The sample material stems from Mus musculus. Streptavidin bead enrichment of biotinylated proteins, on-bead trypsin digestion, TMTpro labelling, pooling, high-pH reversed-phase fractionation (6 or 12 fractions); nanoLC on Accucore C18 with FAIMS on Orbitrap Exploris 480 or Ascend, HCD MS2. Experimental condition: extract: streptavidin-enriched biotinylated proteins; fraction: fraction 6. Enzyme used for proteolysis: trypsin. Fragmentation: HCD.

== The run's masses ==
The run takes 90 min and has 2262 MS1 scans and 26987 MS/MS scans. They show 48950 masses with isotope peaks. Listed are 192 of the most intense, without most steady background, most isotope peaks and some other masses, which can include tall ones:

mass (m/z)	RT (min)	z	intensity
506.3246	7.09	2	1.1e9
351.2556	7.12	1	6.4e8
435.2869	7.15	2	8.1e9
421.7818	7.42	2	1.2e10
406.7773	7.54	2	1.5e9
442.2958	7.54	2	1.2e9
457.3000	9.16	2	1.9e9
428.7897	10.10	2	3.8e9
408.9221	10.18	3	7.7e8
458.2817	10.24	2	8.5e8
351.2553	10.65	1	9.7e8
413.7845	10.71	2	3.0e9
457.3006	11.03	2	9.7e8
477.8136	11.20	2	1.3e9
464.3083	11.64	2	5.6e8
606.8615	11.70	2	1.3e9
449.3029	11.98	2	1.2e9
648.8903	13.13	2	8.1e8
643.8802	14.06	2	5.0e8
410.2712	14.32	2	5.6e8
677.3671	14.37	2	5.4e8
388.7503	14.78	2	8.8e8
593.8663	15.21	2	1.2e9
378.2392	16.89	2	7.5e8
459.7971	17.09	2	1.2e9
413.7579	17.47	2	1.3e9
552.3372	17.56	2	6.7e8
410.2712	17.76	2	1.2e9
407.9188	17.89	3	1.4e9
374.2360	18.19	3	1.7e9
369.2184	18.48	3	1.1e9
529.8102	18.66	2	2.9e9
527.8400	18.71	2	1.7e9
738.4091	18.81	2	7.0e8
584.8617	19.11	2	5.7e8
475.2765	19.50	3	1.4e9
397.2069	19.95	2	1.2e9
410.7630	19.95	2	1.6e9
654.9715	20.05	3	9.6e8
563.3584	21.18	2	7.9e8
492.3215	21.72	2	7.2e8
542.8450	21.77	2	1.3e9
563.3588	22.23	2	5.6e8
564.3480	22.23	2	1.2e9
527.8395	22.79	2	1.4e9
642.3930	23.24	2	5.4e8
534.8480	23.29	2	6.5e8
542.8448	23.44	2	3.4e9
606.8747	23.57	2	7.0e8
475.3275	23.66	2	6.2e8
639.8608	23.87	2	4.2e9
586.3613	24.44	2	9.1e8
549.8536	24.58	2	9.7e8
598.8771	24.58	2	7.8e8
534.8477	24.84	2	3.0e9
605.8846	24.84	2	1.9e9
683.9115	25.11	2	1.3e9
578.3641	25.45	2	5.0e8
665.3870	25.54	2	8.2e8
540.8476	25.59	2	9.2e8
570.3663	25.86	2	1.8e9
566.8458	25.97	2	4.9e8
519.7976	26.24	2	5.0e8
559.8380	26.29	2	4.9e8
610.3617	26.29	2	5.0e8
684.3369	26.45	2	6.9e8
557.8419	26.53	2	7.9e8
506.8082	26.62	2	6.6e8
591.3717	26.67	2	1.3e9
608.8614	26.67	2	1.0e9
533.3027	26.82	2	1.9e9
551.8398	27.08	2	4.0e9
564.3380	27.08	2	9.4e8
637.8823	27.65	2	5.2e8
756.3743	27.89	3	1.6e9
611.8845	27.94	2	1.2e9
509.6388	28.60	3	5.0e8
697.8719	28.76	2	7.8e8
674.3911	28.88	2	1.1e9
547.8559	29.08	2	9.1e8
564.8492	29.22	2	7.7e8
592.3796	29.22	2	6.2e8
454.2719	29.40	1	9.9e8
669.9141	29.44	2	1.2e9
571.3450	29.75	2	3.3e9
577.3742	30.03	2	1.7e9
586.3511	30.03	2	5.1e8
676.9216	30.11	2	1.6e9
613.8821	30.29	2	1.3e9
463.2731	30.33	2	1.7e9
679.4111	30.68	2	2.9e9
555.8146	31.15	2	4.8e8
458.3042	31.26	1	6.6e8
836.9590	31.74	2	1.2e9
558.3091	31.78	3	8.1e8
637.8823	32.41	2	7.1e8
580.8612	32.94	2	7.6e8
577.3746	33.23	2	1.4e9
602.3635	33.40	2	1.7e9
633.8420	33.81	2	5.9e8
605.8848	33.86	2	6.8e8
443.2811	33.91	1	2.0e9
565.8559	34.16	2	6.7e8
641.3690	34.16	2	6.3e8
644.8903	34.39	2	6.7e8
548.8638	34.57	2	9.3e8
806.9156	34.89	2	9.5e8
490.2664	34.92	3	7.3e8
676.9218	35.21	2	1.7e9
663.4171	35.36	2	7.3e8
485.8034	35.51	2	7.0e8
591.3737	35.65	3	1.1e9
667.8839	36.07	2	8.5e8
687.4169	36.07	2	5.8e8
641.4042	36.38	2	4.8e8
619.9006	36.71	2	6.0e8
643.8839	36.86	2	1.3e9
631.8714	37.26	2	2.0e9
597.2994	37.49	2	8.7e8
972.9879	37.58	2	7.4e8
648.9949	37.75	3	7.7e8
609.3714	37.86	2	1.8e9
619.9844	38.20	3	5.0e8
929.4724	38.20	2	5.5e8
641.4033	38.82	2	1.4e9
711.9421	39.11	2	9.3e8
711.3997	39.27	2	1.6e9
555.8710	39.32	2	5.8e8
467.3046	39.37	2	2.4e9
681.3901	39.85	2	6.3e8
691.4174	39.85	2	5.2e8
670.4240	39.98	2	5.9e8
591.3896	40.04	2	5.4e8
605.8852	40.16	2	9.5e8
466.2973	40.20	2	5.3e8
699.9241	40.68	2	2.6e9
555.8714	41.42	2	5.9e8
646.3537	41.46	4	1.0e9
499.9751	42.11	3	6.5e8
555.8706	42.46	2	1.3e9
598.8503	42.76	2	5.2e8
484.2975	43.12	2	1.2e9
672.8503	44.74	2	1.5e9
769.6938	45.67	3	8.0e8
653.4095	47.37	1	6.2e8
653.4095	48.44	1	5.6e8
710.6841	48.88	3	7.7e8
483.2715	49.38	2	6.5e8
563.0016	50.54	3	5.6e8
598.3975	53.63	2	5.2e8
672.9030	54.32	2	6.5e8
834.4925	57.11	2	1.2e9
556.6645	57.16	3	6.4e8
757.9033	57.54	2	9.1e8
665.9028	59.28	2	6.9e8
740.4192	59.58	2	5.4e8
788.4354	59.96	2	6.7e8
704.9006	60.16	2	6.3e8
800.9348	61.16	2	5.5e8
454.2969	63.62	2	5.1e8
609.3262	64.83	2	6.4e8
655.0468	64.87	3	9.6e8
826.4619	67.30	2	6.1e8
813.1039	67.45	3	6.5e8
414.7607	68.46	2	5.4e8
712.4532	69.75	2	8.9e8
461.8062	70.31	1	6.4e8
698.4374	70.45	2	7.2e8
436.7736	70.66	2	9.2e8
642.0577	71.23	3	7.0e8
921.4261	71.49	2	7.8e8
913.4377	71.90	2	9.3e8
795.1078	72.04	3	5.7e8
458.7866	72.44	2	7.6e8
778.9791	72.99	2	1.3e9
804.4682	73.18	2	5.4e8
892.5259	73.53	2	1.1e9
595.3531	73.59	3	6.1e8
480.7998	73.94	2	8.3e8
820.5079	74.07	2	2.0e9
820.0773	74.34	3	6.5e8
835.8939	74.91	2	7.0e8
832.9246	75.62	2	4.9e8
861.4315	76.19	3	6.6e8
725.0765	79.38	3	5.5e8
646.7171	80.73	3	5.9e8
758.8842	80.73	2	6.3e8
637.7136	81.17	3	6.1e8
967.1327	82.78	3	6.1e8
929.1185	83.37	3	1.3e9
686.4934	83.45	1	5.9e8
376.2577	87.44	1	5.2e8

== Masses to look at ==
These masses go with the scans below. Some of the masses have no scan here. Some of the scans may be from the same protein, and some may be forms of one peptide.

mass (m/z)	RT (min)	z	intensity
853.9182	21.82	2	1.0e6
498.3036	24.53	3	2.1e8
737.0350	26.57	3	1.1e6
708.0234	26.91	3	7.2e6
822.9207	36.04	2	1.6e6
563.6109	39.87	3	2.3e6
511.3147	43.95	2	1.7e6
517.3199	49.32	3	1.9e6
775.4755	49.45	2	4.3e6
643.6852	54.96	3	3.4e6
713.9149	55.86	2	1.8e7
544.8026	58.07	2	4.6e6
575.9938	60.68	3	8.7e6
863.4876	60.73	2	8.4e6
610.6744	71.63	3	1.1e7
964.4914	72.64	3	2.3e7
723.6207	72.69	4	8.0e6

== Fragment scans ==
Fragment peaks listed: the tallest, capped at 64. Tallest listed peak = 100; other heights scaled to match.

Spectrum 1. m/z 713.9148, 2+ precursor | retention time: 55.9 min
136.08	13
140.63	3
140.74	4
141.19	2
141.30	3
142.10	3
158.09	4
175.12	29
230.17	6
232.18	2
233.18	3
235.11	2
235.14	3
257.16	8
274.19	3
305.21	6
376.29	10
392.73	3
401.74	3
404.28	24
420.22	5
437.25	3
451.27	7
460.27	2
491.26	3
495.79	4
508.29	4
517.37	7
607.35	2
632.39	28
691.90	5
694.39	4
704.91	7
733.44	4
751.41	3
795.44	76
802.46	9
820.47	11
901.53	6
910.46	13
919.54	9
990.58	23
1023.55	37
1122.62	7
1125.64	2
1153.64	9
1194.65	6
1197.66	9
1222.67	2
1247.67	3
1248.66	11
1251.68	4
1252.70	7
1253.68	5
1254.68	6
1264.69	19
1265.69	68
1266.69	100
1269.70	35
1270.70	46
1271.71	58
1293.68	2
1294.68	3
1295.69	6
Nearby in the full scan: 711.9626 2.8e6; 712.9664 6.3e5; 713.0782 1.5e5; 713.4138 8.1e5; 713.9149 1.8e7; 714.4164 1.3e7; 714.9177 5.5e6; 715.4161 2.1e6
Possible sequences:
1. [TMTpro]-VLDTSVAYVR (99%)
Assignments: y1 (175.12), y2 (274.19), y3 (437.25), y4 (508.29), y5 (607.35), y6 (694.39), y7 (795.44), y8 (910.46), y9 (1023.55), b1 (404.28), b2 (517.37), b3 (632.39), b4 (733.44), b5 (820.47), b6 (919.54), b7 (990.58), b8 (1153.64), b9 (1252.70), y1-NH3 (158.09), y2-NH3 (257.16), y3-NH3 (420.22), y4-NH3 (491.26), b5-H2O (802.46), b6-H2O (901.53), a1 (376.29), a8 (1125.64), precursor-H2O++ (704.91), int AY (235.11), immonium Y (136.08), whole tag (305.21)

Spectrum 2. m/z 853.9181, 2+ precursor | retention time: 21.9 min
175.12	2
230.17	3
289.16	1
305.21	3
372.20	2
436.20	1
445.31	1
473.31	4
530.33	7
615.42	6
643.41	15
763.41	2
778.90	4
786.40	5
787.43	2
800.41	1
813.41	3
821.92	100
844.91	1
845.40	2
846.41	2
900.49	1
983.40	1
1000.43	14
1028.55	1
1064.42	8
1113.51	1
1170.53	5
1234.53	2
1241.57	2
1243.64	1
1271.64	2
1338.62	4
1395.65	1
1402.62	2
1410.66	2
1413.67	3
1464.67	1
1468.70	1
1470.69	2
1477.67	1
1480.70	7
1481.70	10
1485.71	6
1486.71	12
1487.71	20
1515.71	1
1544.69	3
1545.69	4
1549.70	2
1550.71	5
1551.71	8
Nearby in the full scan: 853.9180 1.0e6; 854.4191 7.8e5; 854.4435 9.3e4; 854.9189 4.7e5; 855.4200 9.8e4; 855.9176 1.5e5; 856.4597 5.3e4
Possible sequences:
1. [TMTpro]-PAGLPC[Carbamidomethyl]QNEM[Oxidation]NR (99%)
Assignments: y1 (175.12), y2 (289.16), y3 (436.20), y8 (1064.42), y10 (1234.53), b2 (473.31), b3 (530.33), b4 (643.41), b6 (900.49), b7 (1028.55), b9 (1271.64), y3-CH4SO (372.20), y8-CH4SO (1000.43), y9-CH4SO (1113.51), y10-CH4SO (1170.53), y11-CH4SO (1241.57), a2 (445.31), a4 (615.42), a9 (1243.64), precursor-CH4SO++ (821.92), precursor-H2O++ (844.91), precursor-NH3++ (845.40), whole tag (305.21)

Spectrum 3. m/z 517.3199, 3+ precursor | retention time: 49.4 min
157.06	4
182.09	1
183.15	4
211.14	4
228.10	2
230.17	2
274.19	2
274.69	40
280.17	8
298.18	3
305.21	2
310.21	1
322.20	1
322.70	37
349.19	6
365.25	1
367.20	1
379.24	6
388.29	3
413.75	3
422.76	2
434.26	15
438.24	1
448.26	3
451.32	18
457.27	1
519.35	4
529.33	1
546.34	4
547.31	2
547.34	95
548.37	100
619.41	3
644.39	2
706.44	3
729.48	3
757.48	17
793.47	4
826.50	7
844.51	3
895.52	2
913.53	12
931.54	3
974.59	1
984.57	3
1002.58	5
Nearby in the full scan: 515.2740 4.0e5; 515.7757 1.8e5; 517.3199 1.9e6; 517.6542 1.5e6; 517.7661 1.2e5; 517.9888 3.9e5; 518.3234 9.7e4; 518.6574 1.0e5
Possible sequences:
1. [TMTpro]-EIPLSSAPK[TMTpro] (99%)
Assignments: y1 (451.32), y2 (548.37), y2++ (274.69), y3 (619.41), y3++ (310.21), y4 (706.44), y5 (793.47), b1 (434.26), b2 (547.34), b3 (644.39), b4 (757.48), b5 (844.51), b6 (931.54), b7 (1002.58), b2-H2O (529.33), b5-H2O (826.50), b6-H2O (913.53), b7-H2O (984.57), a2 (519.35), a4 (729.48), a7 (974.59), int IP-CO (183.15), int IP (211.14), int PLS-H2O (280.17), int PLS (298.18), whole tag (305.21)

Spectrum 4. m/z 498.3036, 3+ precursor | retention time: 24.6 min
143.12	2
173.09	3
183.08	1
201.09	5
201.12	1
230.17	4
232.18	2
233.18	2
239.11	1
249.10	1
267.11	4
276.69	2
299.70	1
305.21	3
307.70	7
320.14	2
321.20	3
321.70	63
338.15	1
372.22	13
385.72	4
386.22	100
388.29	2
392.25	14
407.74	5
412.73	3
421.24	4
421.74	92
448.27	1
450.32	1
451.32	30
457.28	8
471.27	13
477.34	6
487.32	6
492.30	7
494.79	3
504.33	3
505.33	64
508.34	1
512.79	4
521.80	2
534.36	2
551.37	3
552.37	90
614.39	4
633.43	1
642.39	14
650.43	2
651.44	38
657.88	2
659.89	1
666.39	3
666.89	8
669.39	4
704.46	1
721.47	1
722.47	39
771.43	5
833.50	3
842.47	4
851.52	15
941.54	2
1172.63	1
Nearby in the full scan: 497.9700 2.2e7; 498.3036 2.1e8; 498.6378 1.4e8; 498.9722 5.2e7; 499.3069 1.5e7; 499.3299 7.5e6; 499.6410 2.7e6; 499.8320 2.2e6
Possible sequences:
1. [TMTpro]-SLHTDALK[TMTpro] (90%)
Assignments: y1 (451.32), y5 (851.52), y6++ (494.79), b1 (392.25), b2 (505.33), b3 (642.39), b3++ (321.70), b4++ (372.22), b7++ (521.80), y5-H2O (833.50), b2-H2O (487.32), b7-H2O++ (512.79), a2 (477.34), a3 (614.39), precursor-H2O+++ (492.30), whole tag (305.21)

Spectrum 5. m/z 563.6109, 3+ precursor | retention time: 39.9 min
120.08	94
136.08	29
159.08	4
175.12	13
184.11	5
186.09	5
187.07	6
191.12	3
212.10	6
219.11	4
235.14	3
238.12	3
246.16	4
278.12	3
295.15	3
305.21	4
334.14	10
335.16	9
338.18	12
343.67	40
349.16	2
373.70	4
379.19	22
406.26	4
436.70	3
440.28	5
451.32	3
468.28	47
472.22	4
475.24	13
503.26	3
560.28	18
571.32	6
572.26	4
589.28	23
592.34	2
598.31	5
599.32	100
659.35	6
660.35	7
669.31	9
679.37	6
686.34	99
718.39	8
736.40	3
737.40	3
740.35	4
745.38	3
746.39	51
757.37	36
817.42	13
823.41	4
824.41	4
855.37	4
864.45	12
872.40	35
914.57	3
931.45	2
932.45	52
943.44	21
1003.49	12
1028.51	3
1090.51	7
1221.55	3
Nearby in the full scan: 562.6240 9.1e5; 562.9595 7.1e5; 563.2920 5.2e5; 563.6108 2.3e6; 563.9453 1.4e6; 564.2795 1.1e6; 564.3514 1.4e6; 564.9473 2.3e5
Possible sequences:
1. [TMTpro]-YMFADAPNHYR (99%)
Assignments: y1 (175.12), y2 (338.18), y3 (475.24), y3++ (238.12), y4 (589.28), y4++ (295.15), y5 (686.34), y5++ (343.67), y6 (757.37), y6++ (379.19), y7 (872.40), y7++ (436.70), y8 (943.44), y8++ (472.22), y9 (1090.51), y10 (1221.55), b1 (468.28), b2 (599.32), b3 (746.39), b4 (817.42), b5 (932.45), b6 (1003.49), y4-NH3 (572.26), y5-NH3 (669.31), y5-NH3++ (335.16), y6-NH3 (740.35), y7-NH3 (855.37), a1 (440.28), a2 (571.32), a3 (718.39), int AD-CO (159.08), int PN-CO (184.11), int AD (187.07), int FA-CO (191.12), int PN (212.10), int FA (219.11), int FAD (334.14), int PNH (349.16), immonium F (120.08), immonium Y (136.08), whole tag (305.21)

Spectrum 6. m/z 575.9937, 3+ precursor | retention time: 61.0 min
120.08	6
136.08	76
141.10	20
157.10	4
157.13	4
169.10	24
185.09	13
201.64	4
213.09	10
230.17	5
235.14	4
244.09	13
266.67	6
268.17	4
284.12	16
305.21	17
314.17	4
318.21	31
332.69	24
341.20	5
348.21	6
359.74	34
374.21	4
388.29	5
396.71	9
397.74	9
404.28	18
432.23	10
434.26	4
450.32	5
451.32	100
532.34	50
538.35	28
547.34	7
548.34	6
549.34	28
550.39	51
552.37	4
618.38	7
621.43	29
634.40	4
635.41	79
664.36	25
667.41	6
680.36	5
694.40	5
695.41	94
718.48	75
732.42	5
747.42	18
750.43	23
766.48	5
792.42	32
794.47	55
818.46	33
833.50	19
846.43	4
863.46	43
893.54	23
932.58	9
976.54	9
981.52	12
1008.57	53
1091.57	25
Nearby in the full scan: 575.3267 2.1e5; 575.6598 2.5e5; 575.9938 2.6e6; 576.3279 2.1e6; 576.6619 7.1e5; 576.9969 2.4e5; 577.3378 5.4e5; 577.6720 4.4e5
Possible sequences:
1. [TMTpro]-PFDQALDPSK[TMTpro] (99%)
Assignments: y1 (451.32), y2 (538.35), y3 (635.41), y3++ (318.21), y4 (750.43), b2 (549.34), b3 (664.36), b4 (792.42), b5 (863.46), b6 (976.54), b7 (1091.57), y3-NH3 (618.38), y4-H2O (732.42), b5-NH3 (846.43), immonium F (120.08), whole tag (305.21)

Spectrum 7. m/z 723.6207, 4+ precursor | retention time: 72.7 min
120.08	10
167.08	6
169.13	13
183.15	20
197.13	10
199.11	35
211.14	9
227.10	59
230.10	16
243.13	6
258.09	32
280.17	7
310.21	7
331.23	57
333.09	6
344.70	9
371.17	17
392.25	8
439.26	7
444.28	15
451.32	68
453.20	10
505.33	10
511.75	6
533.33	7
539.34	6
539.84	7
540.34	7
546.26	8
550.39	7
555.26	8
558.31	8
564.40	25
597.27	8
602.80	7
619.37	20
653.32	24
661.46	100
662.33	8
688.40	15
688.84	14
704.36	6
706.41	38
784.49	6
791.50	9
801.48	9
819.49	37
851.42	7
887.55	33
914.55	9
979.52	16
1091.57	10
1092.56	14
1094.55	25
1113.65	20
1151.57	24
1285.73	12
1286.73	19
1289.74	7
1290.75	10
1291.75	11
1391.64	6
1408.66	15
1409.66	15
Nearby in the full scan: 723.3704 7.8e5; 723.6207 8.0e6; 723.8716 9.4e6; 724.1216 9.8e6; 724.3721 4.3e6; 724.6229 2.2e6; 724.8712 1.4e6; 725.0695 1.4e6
Possible sequences:
1. [TMTpro]-SLNSLC[Carbamidomethyl]DGPC[Carbamidomethyl]PC[Carbamidomethyl]LPEPEPLK[TMTpro] (99%)
Assignments: y1 (451.32), y2 (564.40), y3 (661.46), y3++ (331.23), y5 (887.55), y5++ (444.28), y7 (1113.65), b1 (392.25), b2 (505.33), b3 (619.37), b4 (706.41), b5 (819.49), b6 (979.52), b7 (1094.55), b8 (1151.57), b10 (1408.66), b4-H2O (688.40), b5-H2O (801.48), a5 (791.50), int LP-CO (183.15), int PE-CO (199.11), int LP (211.14), int PE (227.10), int PC[Carbamidomethyl]-CO (230.10), int PC[Carbamidomethyl] (258.09), int C[Carbamidomethyl]DG (333.09), int PC[Carbamidomethyl]L (371.17), int PEPE (453.20), int PC[Carbamidomethyl]LPE (597.27), b10 13C (1409.66)

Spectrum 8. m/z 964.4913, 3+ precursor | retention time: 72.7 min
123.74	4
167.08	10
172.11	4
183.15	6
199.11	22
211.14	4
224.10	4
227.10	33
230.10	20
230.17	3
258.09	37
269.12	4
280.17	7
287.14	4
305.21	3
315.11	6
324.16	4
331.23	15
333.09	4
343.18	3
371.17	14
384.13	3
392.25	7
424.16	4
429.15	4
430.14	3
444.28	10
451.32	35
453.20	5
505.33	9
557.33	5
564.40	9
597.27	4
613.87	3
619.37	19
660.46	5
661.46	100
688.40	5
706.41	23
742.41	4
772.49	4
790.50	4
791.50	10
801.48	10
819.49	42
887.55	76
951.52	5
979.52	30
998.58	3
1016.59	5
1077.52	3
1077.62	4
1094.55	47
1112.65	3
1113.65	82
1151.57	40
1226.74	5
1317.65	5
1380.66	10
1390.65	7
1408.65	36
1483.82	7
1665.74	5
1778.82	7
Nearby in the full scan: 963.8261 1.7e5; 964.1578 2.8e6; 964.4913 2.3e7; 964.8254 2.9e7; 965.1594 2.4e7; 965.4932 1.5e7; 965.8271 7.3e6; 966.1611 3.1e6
Same neutral mass as scan 7, at another charge and at about the same time. Recurring here: scan 7's b10, y1, y2, y3, y3++, y5, y5++ and y7.
Possible sequences:
1. [TMTpro]-SLNSLC[Carbamidomethyl]DGPC[Carbamidomethyl]PC[Carbamidomethyl]LPEPEPLK[TMTpro] (99%)
Assignments: y1 (451.32), y2 (564.40), y3 (661.46), y3++ (331.23), y4 (790.50), y5 (887.55), y5++ (444.28), y6 (1016.59), y7 (1113.65), y7++ (557.33), y8 (1226.74), y8++ (613.87), y10 (1483.82), y10++ (742.41), b1 (392.25), b2 (505.33), b3 (619.37), b4 (706.41), b5 (819.49), b6 (979.52), b7 (1094.55), b8 (1151.57), b10 (1408.65), b12 (1665.74), b13 (1778.82), y4-H2O (772.49), y6-H2O (998.58), b4-H2O (688.40), b5-H2O (801.48), b7-NH3 (1077.52), b10-H2O (1390.65), a5 (791.50), a6 (951.52), a10 (1380.66), int LP-CO (183.15), int PE-CO (199.11), int LP (211.14), int PE (227.10), int PC[Carbamidomethyl]-CO (230.10), int PC[Carbamidomethyl] (258.09), int GPC[Carbamidomethyl] (315.11), int PEP (324.16), int C[Carbamidomethyl]DG (333.09), int PC[Carbamidomethyl]L (371.17), int C[Carbamidomethyl]DGP (430.14), int PEPE (453.20), int PC[Carbamidomethyl]LPE (597.27), whole tag (305.21)

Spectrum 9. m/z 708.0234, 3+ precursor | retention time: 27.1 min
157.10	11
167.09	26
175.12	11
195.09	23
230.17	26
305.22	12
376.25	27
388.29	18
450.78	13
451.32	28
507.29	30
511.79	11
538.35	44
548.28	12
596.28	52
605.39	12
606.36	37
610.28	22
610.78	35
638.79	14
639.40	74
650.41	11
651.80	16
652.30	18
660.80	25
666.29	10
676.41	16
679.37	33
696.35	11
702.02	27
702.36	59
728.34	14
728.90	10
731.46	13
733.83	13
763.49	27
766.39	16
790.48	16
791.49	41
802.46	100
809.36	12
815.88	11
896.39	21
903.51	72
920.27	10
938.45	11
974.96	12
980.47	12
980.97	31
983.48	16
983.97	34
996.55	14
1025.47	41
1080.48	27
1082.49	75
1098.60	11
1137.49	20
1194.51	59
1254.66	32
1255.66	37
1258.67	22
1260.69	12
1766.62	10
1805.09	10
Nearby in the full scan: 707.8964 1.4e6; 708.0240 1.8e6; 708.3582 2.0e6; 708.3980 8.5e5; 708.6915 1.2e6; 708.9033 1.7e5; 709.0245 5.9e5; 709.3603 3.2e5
Possible sequences:
1. [TMTpro]-AMVC[Carbamidomethyl]GSDGHTYTSK[TMTpro] (99%)
Assignments: y1 (451.32), y2 (538.35), y3 (639.40), y4 (802.46), y5 (903.51), b1 (376.25), b2 (507.29), b3 (606.36), b4 (766.39), b7 (1025.47), b8 (1082.49), b9++ (610.28), b10++ (660.80), y6-H2O++ (511.79), b10-H2O++ (651.80), precursor-H2O+++ (702.02), int GH-CO (167.09), int GH (195.09), whole tag (305.22), b10-H2O++ 13C (652.30), precursor-H2O+++ 13C (702.36)

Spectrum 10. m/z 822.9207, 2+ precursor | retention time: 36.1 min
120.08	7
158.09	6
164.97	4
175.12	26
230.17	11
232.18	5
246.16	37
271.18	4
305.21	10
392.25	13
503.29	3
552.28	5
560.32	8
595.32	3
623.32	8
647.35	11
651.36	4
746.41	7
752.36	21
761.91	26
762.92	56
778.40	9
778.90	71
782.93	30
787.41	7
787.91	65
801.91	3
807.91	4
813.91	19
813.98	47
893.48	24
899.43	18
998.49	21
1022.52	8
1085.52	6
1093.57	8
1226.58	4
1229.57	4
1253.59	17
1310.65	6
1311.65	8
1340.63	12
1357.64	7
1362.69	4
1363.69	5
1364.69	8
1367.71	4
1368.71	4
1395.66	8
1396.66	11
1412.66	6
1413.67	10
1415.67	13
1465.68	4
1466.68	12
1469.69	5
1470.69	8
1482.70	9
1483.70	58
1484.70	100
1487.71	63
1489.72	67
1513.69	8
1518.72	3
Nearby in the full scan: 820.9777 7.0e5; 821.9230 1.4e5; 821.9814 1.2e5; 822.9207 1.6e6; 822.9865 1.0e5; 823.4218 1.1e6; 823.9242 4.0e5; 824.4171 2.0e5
Possible sequences:
1. [TMTpro]-SC[Carbamidomethyl]AEFVSGSQLR (99%)
Assignments: y1 (175.12), y4 (503.29), y5 (560.32), y6 (647.35), y7 (746.41), y8 (893.48), y9 (1022.52), y10 (1093.57), y11 (1253.59), b1 (392.25), b2 (552.28), b3 (623.32), b4 (752.36), b5 (899.43), b6 (998.49), b7 (1085.52), b9 (1229.57), b10 (1357.64), y1-NH3 (158.09), y2-NH3 (271.18), a3 (595.32), precursor-H2O++ (813.91), immonium F (120.08), whole tag (305.21)

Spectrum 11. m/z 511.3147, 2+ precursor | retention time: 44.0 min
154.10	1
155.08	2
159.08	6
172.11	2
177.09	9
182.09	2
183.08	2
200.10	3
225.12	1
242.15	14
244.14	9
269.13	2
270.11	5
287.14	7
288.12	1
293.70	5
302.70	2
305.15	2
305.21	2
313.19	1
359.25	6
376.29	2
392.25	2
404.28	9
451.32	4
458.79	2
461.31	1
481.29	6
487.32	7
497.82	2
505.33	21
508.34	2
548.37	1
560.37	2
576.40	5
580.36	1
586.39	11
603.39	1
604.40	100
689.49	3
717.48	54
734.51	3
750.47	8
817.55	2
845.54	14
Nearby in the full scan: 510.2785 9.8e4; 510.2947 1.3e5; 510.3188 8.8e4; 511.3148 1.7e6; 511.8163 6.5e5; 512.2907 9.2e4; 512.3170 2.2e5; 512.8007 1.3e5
Possible sequences:
1. [TMTpro]-VTVLQAS (98%)
Assignments: y2 (177.09), y3 (305.15), b1 (404.28), b2 (505.33), b3 (604.40), b4 (717.48), b5 (845.54), y2-H2O (159.08), y3-H2O (287.14), y3-NH3 (288.12), b2-H2O (487.32), b3-H2O (586.39), a1 (376.29), a3 (576.40), a4 (689.49), a5 (817.55), int QA-CO (172.11), int QA (200.10), int LQ (242.15), int LQA (313.19), whole tag (305.21)

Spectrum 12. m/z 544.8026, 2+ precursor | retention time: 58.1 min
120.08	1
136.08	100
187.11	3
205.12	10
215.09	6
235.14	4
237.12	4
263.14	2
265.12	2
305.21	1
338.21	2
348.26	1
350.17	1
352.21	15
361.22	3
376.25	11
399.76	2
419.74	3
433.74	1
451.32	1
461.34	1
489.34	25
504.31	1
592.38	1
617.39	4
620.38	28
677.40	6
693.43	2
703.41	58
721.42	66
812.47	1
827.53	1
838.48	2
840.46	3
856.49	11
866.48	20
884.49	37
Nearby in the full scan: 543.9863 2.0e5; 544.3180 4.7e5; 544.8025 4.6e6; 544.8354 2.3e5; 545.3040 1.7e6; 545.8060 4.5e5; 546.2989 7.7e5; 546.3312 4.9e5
Possible sequences:
1. [TMTpro]-AIMTYVS (95%)
Assignments: y2 (205.12), b1 (376.25), b2 (489.34), b3 (620.38), b4 (721.42), b5 (884.49), y2-H2O (187.11), y3-H2O (350.17), b4-H2O (703.41), b5-H2O (866.48), a1 (348.26), a2 (461.34), a3 (592.38), a4 (693.43), a5 (856.49), int YV-CO (235.14), int TY-CO (237.12), int YV (263.14), int TY (265.12), immonium Y (136.08), whole tag (305.21)

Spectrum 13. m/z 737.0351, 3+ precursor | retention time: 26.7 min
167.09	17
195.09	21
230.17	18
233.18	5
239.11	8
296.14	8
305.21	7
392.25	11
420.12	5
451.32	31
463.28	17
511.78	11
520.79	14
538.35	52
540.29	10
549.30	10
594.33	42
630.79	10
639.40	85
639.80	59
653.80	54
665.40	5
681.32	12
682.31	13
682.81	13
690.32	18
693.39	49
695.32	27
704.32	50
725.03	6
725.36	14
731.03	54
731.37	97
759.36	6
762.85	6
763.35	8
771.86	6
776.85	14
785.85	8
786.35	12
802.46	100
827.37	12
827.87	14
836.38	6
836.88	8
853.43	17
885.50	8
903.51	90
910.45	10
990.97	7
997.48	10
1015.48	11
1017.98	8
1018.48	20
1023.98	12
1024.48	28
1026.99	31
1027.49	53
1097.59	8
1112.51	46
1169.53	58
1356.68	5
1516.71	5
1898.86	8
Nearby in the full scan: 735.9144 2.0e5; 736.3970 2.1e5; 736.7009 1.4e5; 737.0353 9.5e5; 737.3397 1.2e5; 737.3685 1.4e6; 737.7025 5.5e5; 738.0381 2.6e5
Against scan 9, the neutral mass is about 87.04 Da heavier. The peaks in common include that scan's y1, y2, y3, y4 and y5. Moved by the same mass: scan 9's b1 to 463.28 (b2 here), b2 to 594.33 (b3 here), b3 to 693.39 (b4 here), b4 to 853.43 (b5 here), b7 to 1112.51 (b8 here).
Possible sequences:
1. [TMTpro]-SAMVC[Carbamidomethyl]GSDGHTYTSK[TMTpro] (99%)
Assignments: y1 (451.32), y2 (538.35), y3 (639.40), y4 (802.46), y5 (903.51), y6++ (520.79), y7 (1097.59), y7++ (549.30), y10 (1356.68), y11 (1516.71), b1 (392.25), b2 (463.28), b3 (594.33), b4 (693.39), b5 (853.43), b6 (910.45), b7 (997.48), b8 (1112.51), b9 (1169.53), b10++ (653.80), b11++ (704.32), b12++ (785.85), b13++ (836.38), y5-H2O (885.50), y6-H2O++ (511.78), y7-H2O++ (540.29), b11-H2O++ (695.32), b12-H2O++ (776.85), b13-H2O++ (827.37), a4 (665.40), precursor-H2O+++ (731.03), precursor-NH3+++ (731.37), int GH-CO (167.09), int GH (195.09), int HT (239.11), int GHT (296.14), int C[Carbamidomethyl]GSD (420.12), whole tag (305.21), b12++ 13C (786.35), b13-H2O++ 13C (827.87), b13++ 13C (836.88)

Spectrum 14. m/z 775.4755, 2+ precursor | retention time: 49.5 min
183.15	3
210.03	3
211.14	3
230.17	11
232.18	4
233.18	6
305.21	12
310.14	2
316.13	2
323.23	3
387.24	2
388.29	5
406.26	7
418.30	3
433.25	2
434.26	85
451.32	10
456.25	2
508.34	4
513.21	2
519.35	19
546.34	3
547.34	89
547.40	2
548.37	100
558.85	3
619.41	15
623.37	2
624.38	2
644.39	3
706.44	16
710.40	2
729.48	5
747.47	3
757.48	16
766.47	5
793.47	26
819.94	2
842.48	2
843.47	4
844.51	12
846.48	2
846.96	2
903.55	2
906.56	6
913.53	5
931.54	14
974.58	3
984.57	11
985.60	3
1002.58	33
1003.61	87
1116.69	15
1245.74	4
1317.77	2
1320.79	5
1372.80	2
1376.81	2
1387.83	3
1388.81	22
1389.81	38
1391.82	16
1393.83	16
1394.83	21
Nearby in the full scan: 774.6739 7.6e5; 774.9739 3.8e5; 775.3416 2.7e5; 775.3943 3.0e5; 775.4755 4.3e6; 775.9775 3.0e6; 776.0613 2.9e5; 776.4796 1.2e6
The same neutral mass as scan 3, at another charge and at about the same time. Shared peaks include scan 3's b5, b6, b7, y1, y2, y3, y4 and y5.
Possible sequences:
1. [TMTpro]-EIPLSSAPK[TMTpro] (99%)
Assignments: y1 (451.32), y2 (548.37), y3 (619.41), y4 (706.44), y5 (793.47), y6 (906.56), y7 (1003.61), y8 (1116.69), y8++ (558.85), b1 (434.26), b2 (547.34), b3 (644.39), b4 (757.48), b5 (844.51), b6 (931.54), b7 (1002.58), y7-H2O (985.60), b6-H2O (913.53), b7-H2O (984.57), a1 (406.26), a2 (519.35), a4 (729.48), a6 (903.55), a7 (974.58), precursor-H2O++ (766.47), int IP-CO (183.15), int IP (211.14), int PLSSA (456.25), whole tag (305.21)

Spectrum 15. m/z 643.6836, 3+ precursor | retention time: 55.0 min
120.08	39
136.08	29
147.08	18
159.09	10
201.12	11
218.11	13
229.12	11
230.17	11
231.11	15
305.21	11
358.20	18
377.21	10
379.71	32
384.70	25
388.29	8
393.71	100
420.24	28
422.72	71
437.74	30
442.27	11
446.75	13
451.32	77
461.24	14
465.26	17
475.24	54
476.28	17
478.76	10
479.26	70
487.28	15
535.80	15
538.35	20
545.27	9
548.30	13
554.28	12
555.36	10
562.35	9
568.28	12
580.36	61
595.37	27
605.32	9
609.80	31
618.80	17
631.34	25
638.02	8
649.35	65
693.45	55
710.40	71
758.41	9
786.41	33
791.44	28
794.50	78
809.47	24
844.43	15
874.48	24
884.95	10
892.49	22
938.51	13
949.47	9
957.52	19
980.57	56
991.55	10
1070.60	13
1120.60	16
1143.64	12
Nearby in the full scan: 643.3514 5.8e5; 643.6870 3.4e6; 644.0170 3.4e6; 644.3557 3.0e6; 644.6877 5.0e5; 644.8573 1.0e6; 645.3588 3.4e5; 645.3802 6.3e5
Possible sequences:
1. [TMTpro]-N[Deamidated]GATHYWTLEK[TMTpro] (98%)
Assignments: y1 (451.32), y2 (580.36), y3 (693.45), y4 (794.50), y5 (980.57), y6 (1143.64), b1 (420.24), b3 (548.30), b4 (649.35), b5 (786.41), b5++ (393.71), b6 (949.47), b6++ (475.24), b7++ (568.28), b8++ (618.80), y2-H2O (562.35), b4-H2O (631.34), b5-H2O++ (384.70), b8-H2O++ (609.80), a5 (758.41), immonium Y (136.08), immonium W (159.09), whole tag (305.21)

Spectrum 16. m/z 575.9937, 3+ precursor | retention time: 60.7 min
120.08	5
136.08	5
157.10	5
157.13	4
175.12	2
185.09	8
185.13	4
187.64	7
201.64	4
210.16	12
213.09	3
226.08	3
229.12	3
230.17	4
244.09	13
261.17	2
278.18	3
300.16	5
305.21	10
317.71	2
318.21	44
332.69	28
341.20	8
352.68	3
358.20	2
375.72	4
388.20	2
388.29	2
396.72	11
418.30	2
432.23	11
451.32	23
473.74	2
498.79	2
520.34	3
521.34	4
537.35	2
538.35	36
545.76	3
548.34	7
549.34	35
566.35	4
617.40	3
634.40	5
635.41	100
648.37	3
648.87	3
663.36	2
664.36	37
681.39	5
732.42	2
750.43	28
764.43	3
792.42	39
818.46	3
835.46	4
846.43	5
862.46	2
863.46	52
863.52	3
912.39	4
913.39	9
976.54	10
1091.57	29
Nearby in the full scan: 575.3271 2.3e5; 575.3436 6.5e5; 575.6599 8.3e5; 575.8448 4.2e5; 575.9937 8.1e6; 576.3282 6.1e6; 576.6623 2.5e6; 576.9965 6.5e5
Same precursor as scan 6 and at about the same time. Shared peaks include scan 6's b5, b6, b7, y1, y2, y3, y3++ and y4.
Possible sequences:
1. [TMTpro]-PFDQALDPSK[TMTpro] (99%)
Assignments: y1 (451.32), y2 (538.35), y3 (635.41), y3++ (318.21), y4 (750.43), y4++ (375.72), y5 (863.52), b2 (549.34), b3 (664.36), b4 (792.42), b5 (863.46), b6 (976.54), b7 (1091.57), y2-H2O (520.34), y3-H2O (617.40), y4-H2O (732.42), b5-NH3 (846.43), a2 (521.34), a4 (764.43), a5 (835.46), int PS-CO (157.10), int AL-CO (157.13), int PS (185.09), int AL (185.13), int DP (213.09), int LD (229.12), int DQ (244.09), int ALD (300.16), immonium F (120.08), whole tag (305.21)

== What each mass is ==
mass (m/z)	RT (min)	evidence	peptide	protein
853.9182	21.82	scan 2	[TMTpro]-PAGLPC[Carbamidomethyl]QNEM[Oxidation]NR	Spock1
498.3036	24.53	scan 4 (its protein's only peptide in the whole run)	[TMTpro]-SLHTDALK[TMTpro]	Peak1 (rests on one peptide)
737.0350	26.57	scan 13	[TMTpro]-SAMVC[Carbamidomethyl]GSDGHTYTSK[TMTpro]	Spock1
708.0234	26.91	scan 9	[TMTpro]-AMVC[Carbamidomethyl]GSDGHTYTSK[TMTpro]	Spock1
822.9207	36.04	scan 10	[TMTpro]-SC[Carbamidomethyl]AEFVSGSQLR	Atp5pd
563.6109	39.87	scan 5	[TMTpro]-YMFADAPNHYR	Tbc1d22b
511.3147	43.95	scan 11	[TMTpro]-VTVLQAS	Kif1a (or a close relative)
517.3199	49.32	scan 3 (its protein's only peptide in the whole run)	[TMTpro]-EIPLSSAPK[TMTpro]	Sys1 (rests on one peptide)
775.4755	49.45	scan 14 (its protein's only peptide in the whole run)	[TMTpro]-EIPLSSAPK[TMTpro]	Sys1 (rests on one peptide)
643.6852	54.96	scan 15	[TMTpro]-N[Deamidated]GATHYWTLEK[TMTpro]	Kif1a
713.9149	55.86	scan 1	[TMTpro]-VLDTSVAYVR	Kif1a (or a close relative)
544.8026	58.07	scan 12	[TMTpro]-AIMTYVS	Actn4 (or a close relative)
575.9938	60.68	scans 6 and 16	[TMTpro]-PFDQALDPSK[TMTpro]	Spock1
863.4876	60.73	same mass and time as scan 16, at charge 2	[TMTpro]-PFDQALDPSK[TMTpro]	Spock1
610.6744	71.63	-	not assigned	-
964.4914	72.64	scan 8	[TMTpro]-SLNSLC[Carbamidomethyl]DGPC[Carbamidomethyl]PC[Carbamidomethyl]LPEPEPLK[TMTpro]	Spock1
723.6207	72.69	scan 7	[TMTpro]-SLNSLC[Carbamidomethyl]DGPC[Carbamidomethyl]PC[Carbamidomethyl]LPEPEPLK[TMTpro]	Spock1

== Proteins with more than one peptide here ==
- Scans 1, 11 and 15: 3 peptides of Kinesin-like protein KIF1A (Kif1a, P33173). These scans cover residues 794-804, 1003-1009 and 1352-1361 of its 1695 residues. 2 of the peptides could also come from a close relative.
- Scans 2, 6, 7, 8, 9, 13 and 16: 5 peptides of Testican-1 (Spock1, Q62288). These scans cover residues 77-86, 147-161, 174-193 and 311-322 of its 442 residues.